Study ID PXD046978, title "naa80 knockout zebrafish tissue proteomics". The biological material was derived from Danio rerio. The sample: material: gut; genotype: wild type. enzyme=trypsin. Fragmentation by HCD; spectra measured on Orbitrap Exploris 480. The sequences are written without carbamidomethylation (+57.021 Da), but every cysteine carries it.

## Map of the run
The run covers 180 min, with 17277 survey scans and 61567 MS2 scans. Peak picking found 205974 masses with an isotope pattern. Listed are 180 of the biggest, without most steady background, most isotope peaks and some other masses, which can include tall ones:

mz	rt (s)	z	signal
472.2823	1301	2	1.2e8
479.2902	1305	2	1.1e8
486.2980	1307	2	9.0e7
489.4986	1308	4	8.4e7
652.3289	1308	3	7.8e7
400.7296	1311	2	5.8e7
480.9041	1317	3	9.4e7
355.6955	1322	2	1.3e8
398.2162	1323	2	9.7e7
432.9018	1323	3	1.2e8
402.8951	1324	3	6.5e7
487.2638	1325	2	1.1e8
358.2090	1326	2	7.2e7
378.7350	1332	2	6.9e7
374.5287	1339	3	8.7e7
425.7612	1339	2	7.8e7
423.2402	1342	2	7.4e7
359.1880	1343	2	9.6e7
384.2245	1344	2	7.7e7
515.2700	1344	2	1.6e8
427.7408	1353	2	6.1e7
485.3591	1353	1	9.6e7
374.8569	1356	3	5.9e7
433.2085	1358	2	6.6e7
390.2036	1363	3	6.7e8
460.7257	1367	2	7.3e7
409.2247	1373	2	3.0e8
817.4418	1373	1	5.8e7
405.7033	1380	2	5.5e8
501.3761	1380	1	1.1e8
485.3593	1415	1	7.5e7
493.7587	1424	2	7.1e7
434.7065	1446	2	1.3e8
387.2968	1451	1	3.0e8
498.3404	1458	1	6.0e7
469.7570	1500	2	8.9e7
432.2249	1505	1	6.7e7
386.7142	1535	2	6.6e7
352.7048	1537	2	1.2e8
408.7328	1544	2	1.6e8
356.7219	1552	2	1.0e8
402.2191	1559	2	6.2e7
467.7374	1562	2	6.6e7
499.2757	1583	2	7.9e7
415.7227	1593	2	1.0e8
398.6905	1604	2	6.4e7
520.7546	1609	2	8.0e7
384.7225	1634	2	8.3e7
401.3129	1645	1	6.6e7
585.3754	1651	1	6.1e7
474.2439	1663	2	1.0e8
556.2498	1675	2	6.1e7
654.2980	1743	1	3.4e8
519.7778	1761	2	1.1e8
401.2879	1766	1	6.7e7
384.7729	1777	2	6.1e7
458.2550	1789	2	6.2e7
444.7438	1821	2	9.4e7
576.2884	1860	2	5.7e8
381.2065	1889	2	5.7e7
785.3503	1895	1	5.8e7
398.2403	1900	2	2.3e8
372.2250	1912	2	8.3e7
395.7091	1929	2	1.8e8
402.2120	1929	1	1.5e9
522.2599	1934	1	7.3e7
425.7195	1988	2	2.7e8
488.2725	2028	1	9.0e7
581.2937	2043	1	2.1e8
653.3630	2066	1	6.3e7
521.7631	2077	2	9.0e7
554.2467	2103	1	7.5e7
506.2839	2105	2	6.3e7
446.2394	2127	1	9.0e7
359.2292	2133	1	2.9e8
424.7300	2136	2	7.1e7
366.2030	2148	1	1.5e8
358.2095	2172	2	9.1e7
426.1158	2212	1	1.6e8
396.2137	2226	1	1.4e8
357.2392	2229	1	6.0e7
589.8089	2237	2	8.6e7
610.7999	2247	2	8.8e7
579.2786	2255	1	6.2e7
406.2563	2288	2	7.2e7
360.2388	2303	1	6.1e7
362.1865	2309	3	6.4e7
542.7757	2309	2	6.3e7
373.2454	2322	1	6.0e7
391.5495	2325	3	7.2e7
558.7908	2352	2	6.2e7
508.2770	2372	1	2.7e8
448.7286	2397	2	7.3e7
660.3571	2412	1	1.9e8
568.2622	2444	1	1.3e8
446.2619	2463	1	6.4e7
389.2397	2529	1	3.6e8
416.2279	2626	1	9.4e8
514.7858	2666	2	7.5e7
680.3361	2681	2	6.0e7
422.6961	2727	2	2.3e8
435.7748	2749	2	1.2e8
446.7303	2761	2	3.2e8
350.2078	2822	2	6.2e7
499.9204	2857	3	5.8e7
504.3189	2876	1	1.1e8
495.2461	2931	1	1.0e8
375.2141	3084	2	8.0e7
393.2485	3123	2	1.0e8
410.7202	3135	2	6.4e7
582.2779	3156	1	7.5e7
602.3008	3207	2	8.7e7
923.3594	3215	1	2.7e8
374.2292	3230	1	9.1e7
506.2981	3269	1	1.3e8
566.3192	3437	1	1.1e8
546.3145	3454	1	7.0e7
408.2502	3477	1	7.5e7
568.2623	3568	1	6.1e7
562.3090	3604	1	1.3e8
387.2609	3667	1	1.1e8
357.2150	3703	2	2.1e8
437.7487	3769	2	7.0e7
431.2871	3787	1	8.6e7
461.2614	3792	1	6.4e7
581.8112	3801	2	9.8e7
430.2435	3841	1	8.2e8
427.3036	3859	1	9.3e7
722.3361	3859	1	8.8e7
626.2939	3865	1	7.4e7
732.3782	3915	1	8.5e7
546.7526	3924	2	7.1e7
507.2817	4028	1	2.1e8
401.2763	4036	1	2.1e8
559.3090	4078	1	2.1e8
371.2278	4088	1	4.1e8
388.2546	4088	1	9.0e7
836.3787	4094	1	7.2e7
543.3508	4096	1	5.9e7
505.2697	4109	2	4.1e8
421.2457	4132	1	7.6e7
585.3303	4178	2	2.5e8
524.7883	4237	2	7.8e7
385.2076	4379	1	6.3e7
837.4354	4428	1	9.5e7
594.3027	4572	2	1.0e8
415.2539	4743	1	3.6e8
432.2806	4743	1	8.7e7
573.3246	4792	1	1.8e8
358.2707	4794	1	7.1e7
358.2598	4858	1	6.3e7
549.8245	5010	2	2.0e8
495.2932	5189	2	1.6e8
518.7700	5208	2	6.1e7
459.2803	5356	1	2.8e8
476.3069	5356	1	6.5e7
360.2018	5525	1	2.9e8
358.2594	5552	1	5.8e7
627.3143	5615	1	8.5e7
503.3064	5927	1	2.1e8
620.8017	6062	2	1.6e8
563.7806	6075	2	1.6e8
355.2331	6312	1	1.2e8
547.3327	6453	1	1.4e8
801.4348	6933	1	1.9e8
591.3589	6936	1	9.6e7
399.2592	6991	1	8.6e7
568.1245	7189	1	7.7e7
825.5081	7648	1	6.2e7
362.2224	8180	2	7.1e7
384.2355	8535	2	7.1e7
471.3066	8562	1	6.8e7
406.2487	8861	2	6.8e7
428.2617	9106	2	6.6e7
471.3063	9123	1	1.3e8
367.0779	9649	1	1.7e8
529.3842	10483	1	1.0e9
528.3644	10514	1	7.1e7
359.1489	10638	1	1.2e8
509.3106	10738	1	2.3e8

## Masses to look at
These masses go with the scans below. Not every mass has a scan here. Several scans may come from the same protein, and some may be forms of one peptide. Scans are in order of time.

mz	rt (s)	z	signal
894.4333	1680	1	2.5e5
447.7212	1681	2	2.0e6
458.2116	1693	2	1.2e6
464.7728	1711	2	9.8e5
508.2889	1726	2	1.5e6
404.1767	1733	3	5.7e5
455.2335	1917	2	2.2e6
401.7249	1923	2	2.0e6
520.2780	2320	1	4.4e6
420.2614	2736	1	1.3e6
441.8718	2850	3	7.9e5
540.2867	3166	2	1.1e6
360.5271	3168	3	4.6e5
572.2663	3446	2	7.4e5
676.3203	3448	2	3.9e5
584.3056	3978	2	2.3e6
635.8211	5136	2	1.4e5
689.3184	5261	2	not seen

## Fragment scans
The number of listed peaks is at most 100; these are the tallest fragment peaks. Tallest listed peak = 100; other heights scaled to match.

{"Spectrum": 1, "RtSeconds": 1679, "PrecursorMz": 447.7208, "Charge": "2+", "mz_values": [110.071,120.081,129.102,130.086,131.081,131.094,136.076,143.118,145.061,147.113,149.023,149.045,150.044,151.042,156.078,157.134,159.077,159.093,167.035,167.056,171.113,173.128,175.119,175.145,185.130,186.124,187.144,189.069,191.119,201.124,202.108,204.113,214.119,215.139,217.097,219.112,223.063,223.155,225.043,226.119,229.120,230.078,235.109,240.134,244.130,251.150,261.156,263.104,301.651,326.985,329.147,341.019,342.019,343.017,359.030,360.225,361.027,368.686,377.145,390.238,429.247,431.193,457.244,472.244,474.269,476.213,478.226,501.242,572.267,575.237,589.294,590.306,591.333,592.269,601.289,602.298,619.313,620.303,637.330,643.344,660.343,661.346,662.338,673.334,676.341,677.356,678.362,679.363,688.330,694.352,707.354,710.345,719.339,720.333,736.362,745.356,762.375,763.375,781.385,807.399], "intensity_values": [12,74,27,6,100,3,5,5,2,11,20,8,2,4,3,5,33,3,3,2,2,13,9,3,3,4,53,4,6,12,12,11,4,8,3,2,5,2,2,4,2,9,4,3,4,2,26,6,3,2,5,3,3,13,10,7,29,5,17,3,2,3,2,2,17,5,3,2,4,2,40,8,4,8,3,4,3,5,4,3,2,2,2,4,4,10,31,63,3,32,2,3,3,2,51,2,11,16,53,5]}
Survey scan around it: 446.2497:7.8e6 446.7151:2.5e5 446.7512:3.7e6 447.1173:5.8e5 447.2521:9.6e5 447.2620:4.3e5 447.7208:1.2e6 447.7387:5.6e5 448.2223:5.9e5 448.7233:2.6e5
Candidate: SAFDNVNK
Confidence: secure, 99%
Annotated peaks:
* 147.113 = y1
* 261.156 = y2
* 360.225 = y3
* 474.269 = y4
* 589.294 = y5
* 736.362 = y6
* 368.686 = y6(2+)
* 807.399 = y7
* 159.077 = b2
* 129.102 = y1-18
* 130.086 = y1-17
* 244.130 = y2-17
* 457.244 = y4-17
* 572.267 = y5-17
* 719.339 = y6-17
* 131.081 = a2
* 329.147 = internal DNV
* 377.145 = internal FDN
* 476.213 = internal FDNV
* 120.081 = F immonium

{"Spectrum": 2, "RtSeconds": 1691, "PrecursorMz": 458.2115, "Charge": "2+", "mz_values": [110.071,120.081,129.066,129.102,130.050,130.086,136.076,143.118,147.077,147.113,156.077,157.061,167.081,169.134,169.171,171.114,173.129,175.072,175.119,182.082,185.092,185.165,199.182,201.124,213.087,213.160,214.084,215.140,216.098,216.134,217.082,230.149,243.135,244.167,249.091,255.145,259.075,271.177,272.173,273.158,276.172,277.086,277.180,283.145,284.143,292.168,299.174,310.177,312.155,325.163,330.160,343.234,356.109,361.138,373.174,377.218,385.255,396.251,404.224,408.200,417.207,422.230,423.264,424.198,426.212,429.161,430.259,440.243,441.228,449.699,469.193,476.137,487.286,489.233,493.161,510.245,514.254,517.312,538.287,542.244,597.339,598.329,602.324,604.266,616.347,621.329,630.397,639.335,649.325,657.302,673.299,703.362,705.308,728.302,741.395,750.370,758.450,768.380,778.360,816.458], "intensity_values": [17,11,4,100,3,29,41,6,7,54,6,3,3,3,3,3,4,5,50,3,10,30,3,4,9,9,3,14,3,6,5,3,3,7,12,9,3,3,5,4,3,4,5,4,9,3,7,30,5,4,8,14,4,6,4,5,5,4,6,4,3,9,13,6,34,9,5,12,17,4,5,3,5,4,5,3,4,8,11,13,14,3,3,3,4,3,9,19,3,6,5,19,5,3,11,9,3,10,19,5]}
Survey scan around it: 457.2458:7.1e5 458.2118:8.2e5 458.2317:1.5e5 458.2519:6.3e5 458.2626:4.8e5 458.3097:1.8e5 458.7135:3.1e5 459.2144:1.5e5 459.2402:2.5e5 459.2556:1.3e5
Candidate: M(ox)ETDLYK
Confidence: secure, 99%
Annotated peaks:
* 147.113 = y1
* 310.177 = y2
* 423.264 = y3
* 538.287 = y4
* 639.335 = y5
* 768.380 = y6
* 277.086 = b2
* 493.161 = b4
* 129.102 = y1-18
* 130.086 = y1-17
* 292.168 = y2-18
* 621.329 = y5-18
* 750.370 = y6-18
* 213.087 = b2-64
* 259.075 = b2-18
* 429.161 = b4-64
* 542.244 = b5-64
* 705.308 = b6-64
* 249.091 = a2
* 426.212 = prec-64(2+)
* 449.699 = prec-17(2+)
* 136.076 = Y immonium

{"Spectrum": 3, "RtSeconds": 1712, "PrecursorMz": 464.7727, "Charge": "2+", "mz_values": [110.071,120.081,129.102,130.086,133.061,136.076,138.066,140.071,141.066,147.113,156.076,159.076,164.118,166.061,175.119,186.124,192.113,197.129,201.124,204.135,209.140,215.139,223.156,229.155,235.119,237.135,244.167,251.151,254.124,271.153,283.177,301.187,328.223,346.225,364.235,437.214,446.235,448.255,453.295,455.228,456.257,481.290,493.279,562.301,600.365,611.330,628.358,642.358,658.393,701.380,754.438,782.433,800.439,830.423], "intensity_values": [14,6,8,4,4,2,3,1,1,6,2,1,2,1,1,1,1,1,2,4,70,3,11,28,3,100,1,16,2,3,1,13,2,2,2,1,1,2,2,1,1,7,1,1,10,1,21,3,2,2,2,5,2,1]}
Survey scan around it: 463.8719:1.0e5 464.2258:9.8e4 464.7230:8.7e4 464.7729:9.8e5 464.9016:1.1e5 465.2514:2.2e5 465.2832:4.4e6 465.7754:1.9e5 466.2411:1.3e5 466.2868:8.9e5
Candidate: NRPIFPGK
Confidence: secure, 99%
Annotated peaks:
* 147.113 = y1
* 204.135 = y2
* 301.187 = y3
* 448.255 = y4
* 658.393 = y6
* 271.153 = b2
* 481.290 = b4
* 628.358 = b5
* 782.433 = b7
* 129.102 = y1-18
* 130.086 = y1-17
* 186.124 = y2-18
* 283.177 = y3-18
* 254.124 = b2-17
* 611.330 = b5-17
* 453.295 = a4
* 600.365 = a5
* 754.438 = a7
* 456.257 = prec-17(2+)
* 120.081 = F immonium

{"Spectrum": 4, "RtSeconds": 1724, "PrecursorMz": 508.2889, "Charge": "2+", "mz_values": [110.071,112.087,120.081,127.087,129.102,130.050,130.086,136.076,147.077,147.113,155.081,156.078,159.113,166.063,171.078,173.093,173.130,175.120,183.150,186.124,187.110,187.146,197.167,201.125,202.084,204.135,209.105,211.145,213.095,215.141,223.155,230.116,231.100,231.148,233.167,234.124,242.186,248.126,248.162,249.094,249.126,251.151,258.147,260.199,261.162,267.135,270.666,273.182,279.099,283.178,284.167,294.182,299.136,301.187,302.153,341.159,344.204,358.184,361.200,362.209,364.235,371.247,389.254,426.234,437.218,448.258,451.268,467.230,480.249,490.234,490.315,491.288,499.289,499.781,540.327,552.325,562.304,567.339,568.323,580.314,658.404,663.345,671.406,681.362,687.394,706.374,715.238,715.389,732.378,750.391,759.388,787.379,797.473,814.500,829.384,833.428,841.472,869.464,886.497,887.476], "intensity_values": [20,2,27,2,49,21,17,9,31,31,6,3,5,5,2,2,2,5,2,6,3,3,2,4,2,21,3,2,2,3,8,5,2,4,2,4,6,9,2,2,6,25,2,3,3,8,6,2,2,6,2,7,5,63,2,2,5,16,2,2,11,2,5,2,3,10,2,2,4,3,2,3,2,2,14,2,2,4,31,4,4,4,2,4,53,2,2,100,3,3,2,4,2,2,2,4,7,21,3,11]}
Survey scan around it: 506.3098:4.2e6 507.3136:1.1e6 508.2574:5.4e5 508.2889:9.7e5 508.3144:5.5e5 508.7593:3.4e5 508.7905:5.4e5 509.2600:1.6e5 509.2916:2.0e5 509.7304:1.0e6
Compared with scan 3, the neutral mass is about 87.03 Da heavier. Shared peaks include that scan's y1, y2, y3 and y4. Moved by the same mass: scan 3's b2 to 358.184 (b3 here), b4 to 568.323 (b5 here), b5 to 715.389 (b6 here), b7 to 869.464 (b8 here).
Candidate: SNRPIFPGK
Confidence: secure, 99%
Annotated peaks:
* 147.113 = y1
* 204.135 = y2
* 301.187 = y3
* 448.258 = y4
* 814.500 = y7
* 202.084 = b2
* 358.184 = b3
* 568.323 = b5
* 715.389 = b6
* 869.464 = b8
* 129.102 = y1-18
* 130.086 = y1-17
* 186.124 = y2-18
* 187.110 = y2-17
* 283.178 = y3-18
* 797.473 = y7-17
* 341.159 = b3-17
* 426.234 = b8-18(2+)
* 540.327 = a5
* 687.394 = a6
* 841.472 = a8
* 499.289 = prec-18(2+)
* 499.781 = prec-17(2+)
* 127.087 = internal PG-28
* 155.081 = internal PG
* 183.150 = internal PI-28
* 211.145 = internal PI
* 233.167 = internal IF-28
* 261.162 = internal IF
* 302.153 = internal FPG
* 112.087 = R-17 immonium
* 120.081 = F immonium

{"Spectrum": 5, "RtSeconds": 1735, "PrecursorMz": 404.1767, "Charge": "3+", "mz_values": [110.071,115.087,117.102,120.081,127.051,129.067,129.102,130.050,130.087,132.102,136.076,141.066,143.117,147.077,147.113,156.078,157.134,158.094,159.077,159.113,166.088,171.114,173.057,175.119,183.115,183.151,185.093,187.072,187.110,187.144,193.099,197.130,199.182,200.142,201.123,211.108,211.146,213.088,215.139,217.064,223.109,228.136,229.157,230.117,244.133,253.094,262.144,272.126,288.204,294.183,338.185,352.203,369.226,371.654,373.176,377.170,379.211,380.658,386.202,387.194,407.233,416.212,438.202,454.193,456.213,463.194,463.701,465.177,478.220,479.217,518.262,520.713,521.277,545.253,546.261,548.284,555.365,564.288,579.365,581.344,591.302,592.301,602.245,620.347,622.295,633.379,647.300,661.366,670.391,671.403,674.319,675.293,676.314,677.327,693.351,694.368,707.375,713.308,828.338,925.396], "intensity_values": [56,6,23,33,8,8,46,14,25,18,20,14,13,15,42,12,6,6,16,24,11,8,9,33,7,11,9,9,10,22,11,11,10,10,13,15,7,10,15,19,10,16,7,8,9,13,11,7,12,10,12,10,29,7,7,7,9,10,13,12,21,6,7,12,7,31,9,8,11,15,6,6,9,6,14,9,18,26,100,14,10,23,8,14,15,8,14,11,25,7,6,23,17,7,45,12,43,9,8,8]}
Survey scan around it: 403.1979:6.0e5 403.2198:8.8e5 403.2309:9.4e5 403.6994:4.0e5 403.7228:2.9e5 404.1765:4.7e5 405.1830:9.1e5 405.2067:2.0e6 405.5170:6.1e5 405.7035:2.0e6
Candidate: VADPDHDHTGF
Confidence: favoured, 75%
Annotated peaks:
* 166.088 = y1
* 223.109 = y2
* 713.308 = y6
* 828.338 = y7
* 925.396 = y8
* 463.194 = y8(2+)
* 520.713 = y9(2+)
* 171.114 = b2
* 454.193 = y8-18(2+)
* 143.117 = a2
* 110.071 = H immonium
* 120.081 = F immonium

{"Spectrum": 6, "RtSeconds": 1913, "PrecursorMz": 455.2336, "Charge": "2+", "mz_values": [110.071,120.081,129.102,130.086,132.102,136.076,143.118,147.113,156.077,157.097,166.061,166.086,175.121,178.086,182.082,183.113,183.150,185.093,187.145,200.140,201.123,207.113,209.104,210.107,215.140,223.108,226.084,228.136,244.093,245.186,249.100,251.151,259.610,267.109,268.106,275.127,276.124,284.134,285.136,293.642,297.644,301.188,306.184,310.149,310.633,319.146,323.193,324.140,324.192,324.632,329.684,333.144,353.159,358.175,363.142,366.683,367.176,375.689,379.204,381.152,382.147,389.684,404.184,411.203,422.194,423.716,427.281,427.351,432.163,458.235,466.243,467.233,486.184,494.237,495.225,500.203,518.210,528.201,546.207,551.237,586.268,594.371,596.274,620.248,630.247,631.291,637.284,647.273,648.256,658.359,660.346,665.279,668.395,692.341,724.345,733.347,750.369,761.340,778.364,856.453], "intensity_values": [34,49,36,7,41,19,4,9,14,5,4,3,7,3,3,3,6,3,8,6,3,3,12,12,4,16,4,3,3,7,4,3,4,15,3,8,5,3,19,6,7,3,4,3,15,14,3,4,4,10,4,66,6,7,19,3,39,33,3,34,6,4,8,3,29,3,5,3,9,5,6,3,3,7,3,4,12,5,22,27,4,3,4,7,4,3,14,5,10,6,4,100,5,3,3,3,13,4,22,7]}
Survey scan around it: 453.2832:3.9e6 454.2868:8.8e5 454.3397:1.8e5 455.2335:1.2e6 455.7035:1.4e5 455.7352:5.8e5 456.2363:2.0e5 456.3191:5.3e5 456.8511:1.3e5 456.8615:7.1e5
Candidate: FHHENII
Confidence: probable, 90%
Annotated peaks:
* 132.102 = y1
* 245.186 = y2
* 285.136 = b2
* 422.194 = b3
* 551.237 = b4
* 276.124 = b4(2+)
* 665.279 = b5
* 333.144 = b5(2+)
* 778.364 = b6
* 389.684 = b6(2+)
* 404.184 = b3-18
* 647.273 = b5-18
* 648.256 = b5-17
* 324.140 = b5-18(2+)
* 324.632 = b5-17(2+)
* 761.340 = b6-17
* 637.284 = a5
* 750.369 = a6
* 200.140 = internal NI-28
* 226.084 = internal EN-18
* 228.136 = internal NI
* 244.093 = internal EN
* 249.100 = internal HE-18
* 267.109 = internal HE
* 275.127 = internal HH
* 363.142 = internal HEN-18
* 381.152 = internal HEN
* 494.237 = internal HENI
* 518.210 = internal HHEN
* 110.071 = H immonium
* 120.081 = F immonium

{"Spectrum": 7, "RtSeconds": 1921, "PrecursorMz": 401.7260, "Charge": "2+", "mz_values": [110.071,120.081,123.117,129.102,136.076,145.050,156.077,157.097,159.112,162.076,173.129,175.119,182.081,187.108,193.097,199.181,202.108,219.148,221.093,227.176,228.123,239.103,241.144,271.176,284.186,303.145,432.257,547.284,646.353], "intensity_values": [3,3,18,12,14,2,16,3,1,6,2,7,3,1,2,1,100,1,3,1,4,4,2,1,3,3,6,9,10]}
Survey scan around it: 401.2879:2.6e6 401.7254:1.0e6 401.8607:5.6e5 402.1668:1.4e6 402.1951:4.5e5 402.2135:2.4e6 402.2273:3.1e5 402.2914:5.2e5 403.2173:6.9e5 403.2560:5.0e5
Candidate: GVVDSGLR
Confidence: secure, 99%
Annotated peaks:
* 175.119 = y1
* 432.257 = y4
* 547.284 = y5
* 646.353 = y6
* 157.097 = b2
* 271.176 = y2-17
* 129.102 = a2

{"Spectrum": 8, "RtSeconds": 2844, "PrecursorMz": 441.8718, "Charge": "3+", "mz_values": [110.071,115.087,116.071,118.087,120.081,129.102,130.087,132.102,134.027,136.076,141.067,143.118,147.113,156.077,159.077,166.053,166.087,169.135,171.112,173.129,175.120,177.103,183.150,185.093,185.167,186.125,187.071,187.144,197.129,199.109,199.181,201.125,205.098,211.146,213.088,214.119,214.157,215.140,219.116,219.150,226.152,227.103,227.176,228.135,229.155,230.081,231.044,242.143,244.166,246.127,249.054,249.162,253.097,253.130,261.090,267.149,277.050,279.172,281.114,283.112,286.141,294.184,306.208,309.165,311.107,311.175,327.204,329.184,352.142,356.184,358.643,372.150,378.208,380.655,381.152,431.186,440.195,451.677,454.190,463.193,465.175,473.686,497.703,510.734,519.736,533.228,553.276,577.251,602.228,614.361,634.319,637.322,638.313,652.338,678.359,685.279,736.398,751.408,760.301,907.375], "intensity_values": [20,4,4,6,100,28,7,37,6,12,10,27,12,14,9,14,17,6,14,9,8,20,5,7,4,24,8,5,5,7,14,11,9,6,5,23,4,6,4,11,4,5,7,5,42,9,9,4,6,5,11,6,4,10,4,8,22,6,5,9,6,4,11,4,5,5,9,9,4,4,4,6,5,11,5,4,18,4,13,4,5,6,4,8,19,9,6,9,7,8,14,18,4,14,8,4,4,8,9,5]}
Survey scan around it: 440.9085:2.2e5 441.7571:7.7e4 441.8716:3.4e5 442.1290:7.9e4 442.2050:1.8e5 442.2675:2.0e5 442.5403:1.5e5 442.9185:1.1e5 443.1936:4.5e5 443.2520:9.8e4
Candidate: VADPDHDHTGFL
Confidence: outside chance, 30%
Annotated peaks:
* 132.102 = y1
* 279.172 = y2
* 519.736 = y9(2+)
* 577.251 = y10(2+)
* 171.112 = b2
* 286.141 = b3
* 510.734 = y9-18(2+)
* 143.118 = a2
* 465.175 = internal DPDH
* 110.071 = H immonium
* 120.081 = F immonium

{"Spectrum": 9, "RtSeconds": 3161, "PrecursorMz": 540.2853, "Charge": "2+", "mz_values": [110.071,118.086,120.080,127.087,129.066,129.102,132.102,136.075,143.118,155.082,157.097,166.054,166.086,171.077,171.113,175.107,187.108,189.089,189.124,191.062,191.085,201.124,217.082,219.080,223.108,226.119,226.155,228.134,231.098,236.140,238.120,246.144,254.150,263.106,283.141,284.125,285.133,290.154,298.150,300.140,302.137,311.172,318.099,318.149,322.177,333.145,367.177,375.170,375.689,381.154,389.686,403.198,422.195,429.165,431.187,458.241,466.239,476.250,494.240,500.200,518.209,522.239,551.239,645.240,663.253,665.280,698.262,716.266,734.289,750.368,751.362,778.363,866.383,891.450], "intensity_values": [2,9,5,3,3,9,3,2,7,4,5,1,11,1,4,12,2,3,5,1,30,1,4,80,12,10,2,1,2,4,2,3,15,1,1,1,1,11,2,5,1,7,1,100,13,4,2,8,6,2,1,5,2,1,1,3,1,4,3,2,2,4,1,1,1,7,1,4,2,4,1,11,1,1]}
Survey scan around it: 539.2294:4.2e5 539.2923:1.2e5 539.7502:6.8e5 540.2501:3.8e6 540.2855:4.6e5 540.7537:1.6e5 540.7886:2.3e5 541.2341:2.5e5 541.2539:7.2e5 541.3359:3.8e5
Against scan 6, the neutral mass is about 170.10 Da heavier. Shared peaks include scan 6's b2, b3, b4, b5, b5(2+), b6, b6(2+) and y1.
Candidate: FHHENIIGI
Confidence: probable, 85%
Annotated peaks:
* 132.102 = y1
* 189.124 = y2
* 285.133 = b2
* 422.195 = b3
* 551.239 = b4
* 665.280 = b5
* 333.145 = b5(2+)
* 778.363 = b6
* 389.686 = b6(2+)
* 891.450 = b7
* 171.113 = y2-18
* 458.241 = y8-17(2+)
* 750.368 = a6
* 110.071 = H immonium
* 120.080 = F immonium

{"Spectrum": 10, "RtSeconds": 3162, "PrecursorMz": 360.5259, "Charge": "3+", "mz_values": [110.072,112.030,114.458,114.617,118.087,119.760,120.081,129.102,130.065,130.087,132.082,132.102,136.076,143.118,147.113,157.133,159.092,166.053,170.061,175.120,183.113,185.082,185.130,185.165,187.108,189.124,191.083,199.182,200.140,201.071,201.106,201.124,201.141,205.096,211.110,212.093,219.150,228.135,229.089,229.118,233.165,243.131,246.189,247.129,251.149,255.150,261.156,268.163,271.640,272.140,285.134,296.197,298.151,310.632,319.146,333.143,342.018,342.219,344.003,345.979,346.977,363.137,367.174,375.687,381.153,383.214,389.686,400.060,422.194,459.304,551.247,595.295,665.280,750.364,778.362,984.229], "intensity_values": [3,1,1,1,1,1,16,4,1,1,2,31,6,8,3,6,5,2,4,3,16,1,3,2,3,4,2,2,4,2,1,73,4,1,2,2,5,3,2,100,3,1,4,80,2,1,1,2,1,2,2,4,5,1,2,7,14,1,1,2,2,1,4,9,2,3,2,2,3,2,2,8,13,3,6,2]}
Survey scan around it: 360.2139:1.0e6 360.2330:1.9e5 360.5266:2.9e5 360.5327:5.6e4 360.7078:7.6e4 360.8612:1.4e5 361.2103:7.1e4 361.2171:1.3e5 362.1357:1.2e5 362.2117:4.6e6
The same neutral mass as scan 9, in a different charge state and at about the same time. Shared peaks include scan 9's b2, b3, b5, b5(2+), b6, b6(2+), y1 and y2.
Candidate: FHHENIIGI
Confidence: secure, 99%
Annotated peaks:
* 132.102 = y1
* 189.124 = y2
* 285.134 = b2
* 422.194 = b3
* 665.280 = b5
* 333.143 = b5(2+)
* 778.362 = b6
* 389.686 = b6(2+)
* 750.364 = a6
* 110.072 = H immonium
* 120.081 = F immonium

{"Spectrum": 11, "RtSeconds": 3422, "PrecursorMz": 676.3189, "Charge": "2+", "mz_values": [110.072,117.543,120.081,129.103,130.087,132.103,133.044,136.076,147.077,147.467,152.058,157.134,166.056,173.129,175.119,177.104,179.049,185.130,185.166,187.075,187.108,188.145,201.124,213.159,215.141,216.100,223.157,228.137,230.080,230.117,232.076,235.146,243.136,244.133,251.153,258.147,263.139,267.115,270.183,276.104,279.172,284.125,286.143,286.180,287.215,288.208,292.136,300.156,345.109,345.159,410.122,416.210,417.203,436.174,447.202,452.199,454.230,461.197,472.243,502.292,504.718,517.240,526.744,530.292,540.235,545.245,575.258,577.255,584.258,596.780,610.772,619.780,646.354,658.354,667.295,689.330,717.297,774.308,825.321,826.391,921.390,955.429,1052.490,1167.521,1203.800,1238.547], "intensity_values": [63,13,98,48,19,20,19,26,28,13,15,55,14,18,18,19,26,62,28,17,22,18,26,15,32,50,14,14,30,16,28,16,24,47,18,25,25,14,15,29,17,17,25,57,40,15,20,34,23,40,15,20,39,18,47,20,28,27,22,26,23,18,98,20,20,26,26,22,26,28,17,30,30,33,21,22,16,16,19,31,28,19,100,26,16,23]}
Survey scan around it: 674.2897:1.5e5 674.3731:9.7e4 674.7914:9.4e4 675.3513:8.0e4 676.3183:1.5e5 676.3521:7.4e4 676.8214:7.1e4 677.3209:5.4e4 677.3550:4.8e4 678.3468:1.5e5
Candidate: IADPEHDHTGFL
Confidence: secure, 99%
Annotated peaks:
* 132.103 = y1
* 279.172 = y2
* 689.330 = y6
* 826.391 = y7
* 955.429 = y8
* 1052.490 = y9
* 526.744 = y9(2+)
* 1167.521 = y10
* 584.258 = y10(2+)
* 1238.547 = y11
* 619.780 = y11(2+)
* 185.130 = b2
* 300.156 = b3
* 610.772 = b11(2+)
* 575.258 = y10-18(2+)
* 157.134 = a2
* 284.125 = internal ADP
* 717.297 = internal PEHDHT
* 110.072 = H immonium
* 120.081 = F immonium

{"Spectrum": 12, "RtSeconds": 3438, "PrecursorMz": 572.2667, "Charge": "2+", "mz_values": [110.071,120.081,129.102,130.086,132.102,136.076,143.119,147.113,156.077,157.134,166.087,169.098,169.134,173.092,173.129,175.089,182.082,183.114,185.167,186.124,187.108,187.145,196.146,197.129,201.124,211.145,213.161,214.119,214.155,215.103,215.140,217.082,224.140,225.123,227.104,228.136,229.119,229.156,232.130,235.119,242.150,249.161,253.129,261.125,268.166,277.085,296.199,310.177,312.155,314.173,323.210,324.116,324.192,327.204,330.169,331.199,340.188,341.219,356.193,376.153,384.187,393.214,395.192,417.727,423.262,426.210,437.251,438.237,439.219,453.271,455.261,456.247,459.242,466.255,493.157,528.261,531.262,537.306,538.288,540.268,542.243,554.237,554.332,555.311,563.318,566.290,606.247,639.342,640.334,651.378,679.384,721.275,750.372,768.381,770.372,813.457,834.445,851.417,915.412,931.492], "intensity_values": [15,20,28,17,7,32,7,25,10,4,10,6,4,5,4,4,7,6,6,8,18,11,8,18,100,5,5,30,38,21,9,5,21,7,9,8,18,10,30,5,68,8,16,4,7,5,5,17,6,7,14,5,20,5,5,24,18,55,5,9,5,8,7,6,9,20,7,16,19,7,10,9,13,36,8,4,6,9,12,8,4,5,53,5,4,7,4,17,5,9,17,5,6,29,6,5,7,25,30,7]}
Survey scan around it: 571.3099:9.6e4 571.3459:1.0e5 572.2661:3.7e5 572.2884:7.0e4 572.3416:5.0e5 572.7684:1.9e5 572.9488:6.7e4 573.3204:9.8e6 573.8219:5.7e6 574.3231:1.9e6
Compared with scan 2, the neutral mass is about 228.11 Da heavier. Shared peaks include that scan's y1, y2, y3, y4, y5 and y6. Shifted by that mass: scan 2's b4 to 721.275 (b6 here).
Candidate: DLM(ox)ETDLYK
Confidence: secure, 99%
Annotated peaks:
* 147.113 = y1
* 310.177 = y2
* 423.262 = y3
* 538.288 = y4
* 639.342 = y5
* 768.381 = y6
* 915.412 = y7
* 229.119 = b2
* 376.153 = b3
* 606.247 = b5
* 721.275 = b6
* 129.102 = y1-18
* 130.086 = y1-17
* 750.372 = y6-18
* 851.417 = y7-64
* 312.155 = b3-64
* 201.124 = a2
* 540.268 = prec-64(2+)
* 330.169 = internal TDL
* 136.076 = Y immonium

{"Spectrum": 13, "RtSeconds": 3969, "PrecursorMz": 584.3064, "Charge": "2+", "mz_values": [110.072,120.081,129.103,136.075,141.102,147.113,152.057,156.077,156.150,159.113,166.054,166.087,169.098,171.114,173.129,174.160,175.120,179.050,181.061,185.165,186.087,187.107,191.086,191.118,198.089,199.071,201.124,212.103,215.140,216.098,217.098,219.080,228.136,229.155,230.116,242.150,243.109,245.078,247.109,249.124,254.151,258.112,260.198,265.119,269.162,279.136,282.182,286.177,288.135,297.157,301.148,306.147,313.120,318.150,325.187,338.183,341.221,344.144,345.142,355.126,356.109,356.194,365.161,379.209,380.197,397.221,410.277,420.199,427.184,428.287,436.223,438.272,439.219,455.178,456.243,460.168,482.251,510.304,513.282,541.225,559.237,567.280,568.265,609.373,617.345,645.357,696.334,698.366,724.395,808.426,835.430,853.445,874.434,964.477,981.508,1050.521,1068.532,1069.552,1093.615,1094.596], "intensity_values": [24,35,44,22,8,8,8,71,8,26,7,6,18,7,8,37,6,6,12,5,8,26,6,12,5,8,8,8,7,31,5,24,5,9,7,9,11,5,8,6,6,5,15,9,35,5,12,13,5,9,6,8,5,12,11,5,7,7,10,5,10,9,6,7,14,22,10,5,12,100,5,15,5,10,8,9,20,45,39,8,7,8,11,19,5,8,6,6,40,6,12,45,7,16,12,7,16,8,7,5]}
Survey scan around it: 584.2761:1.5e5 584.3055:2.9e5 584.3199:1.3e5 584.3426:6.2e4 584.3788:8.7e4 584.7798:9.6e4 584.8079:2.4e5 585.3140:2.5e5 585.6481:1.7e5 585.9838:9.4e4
Candidate: VSQEDVLQLH
Confidence: secure, 99%
Annotated peaks:
* 156.077 = y1
* 269.162 = y2
* 397.221 = y3
* 510.304 = y4
* 609.373 = y5
* 724.395 = y6
* 853.445 = y7
* 981.508 = y8
* 1068.532 = y9
* 187.107 = b2
* 559.237 = b5
* 379.209 = y3-18
* 380.197 = y3-17
* 835.430 = y7-18
* 964.477 = y8-17
* 482.251 = y8-18(2+)
* 1050.521 = y9-18
* 169.098 = b2-18
* 297.157 = b3-18
* 427.184 = b4-17
* 541.225 = b5-18
* 159.113 = a2
* 341.221 = internal VLQ
* 344.144 = internal EDV
* 345.142 = internal SQE
* 456.243 = internal DVLQ
* 460.168 = internal SQED
* 110.072 = H immonium

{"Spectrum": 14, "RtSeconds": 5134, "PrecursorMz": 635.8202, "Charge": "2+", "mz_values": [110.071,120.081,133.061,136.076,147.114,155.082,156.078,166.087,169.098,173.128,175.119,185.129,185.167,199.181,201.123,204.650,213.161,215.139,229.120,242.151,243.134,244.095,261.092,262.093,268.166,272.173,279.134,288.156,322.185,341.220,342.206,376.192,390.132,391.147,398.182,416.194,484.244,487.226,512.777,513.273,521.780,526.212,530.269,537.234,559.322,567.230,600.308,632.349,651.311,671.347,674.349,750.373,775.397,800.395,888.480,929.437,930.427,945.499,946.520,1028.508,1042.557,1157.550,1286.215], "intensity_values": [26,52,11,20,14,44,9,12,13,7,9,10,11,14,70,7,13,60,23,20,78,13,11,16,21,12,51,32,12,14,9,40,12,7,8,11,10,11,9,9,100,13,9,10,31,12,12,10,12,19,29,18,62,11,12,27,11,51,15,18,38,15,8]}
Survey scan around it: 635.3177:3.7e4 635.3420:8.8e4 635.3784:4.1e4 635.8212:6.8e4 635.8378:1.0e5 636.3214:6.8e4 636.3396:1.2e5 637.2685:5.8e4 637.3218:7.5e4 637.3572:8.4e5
Candidate: IEVEEALAHPY
Confidence: secure, 99%
Annotated peaks:
* 279.134 = y2
* 416.194 = y3
* 487.226 = y4
* 671.347 = y6
* 800.395 = y7
* 929.437 = y8
* 1028.508 = y9
* 1157.550 = y10
* 243.134 = b2
* 342.206 = b3
* 398.182 = y3-18
* 215.139 = a2
* 322.185 = internal LAH
* 110.071 = H immonium
* 136.076 = Y immonium

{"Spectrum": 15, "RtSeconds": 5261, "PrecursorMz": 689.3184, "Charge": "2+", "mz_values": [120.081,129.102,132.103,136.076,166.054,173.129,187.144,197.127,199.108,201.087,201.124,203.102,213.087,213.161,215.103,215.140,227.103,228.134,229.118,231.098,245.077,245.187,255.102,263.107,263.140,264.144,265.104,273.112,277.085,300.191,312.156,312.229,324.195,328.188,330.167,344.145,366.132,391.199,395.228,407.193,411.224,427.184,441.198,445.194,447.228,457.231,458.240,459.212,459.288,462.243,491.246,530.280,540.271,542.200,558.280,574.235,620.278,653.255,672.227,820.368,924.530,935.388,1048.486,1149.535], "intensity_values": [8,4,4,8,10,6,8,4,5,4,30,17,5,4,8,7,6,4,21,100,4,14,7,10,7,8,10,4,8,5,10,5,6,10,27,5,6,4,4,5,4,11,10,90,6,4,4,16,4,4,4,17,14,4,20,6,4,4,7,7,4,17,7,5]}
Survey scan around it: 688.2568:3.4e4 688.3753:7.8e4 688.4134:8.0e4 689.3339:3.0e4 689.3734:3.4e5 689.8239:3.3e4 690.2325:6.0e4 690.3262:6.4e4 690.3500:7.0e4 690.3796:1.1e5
Candidate: DLTIDEACDLGR
Confidence: uncertain, 55%
Annotated peaks:
* 620.278 = y5
* 820.368 = y7
* 935.388 = y8
* 1048.486 = y9
* 1149.535 = y10
* 229.118 = b2
* 330.167 = b3
* 558.280 = b5
* 312.156 = b3-18
* 540.271 = b5-18
* 201.124 = a2
* 530.280 = a5
* 459.212 = internal TIDE

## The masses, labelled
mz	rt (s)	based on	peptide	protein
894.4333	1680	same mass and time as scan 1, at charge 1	SAFDNVNK	mapk3
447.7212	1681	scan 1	SAFDNVNK	mapk3
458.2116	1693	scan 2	M(ox)ETDLYK	mapk3
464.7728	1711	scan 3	NRPIFPGK	mapk3
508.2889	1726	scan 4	SNRPIFPGK	mapk3
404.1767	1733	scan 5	VADPDHDHTGF (uncertain)	a variant or close relative of mapk3, if the peptide is right
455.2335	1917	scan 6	FHHENII	mapk3
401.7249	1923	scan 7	GVVDSGLR	psmb5
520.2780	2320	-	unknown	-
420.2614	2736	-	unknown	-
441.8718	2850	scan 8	VADPDHDHTGFL (only a guess)	a variant or close relative of mapk3, if the peptide is right
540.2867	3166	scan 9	FHHENIIGI	mapk3
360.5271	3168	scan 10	FHHENIIGI	mapk3
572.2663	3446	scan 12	DLM(ox)ETDLYK	mapk3
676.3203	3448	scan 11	IADPEHDHTGFL	mapk3
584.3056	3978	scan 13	VSQEDVLQLH	psmb5
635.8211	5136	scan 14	IEVEEALAHPY	a variant or close relative of mapk3
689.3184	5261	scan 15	DLTIDEACDLGR (uncertain)	psmb5, if the peptide is right

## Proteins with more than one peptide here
- Scans 1, 2, 3, 4, 6, 9, 10, 11, 12 and 14: 9 peptides of Mitogen-activated protein kinase 3 isoform X1 (mapk3, A0AC58IIH5) or of its close relatives. Scans 5 and 8 may belong here too.
- Scans 7 and 13: 2 peptides of Proteasome subunit beta (psmb5, Q6IQD0). These scans cover residues 202-209 and 252-261 of its 269 residues. Scan 15 may belong here too.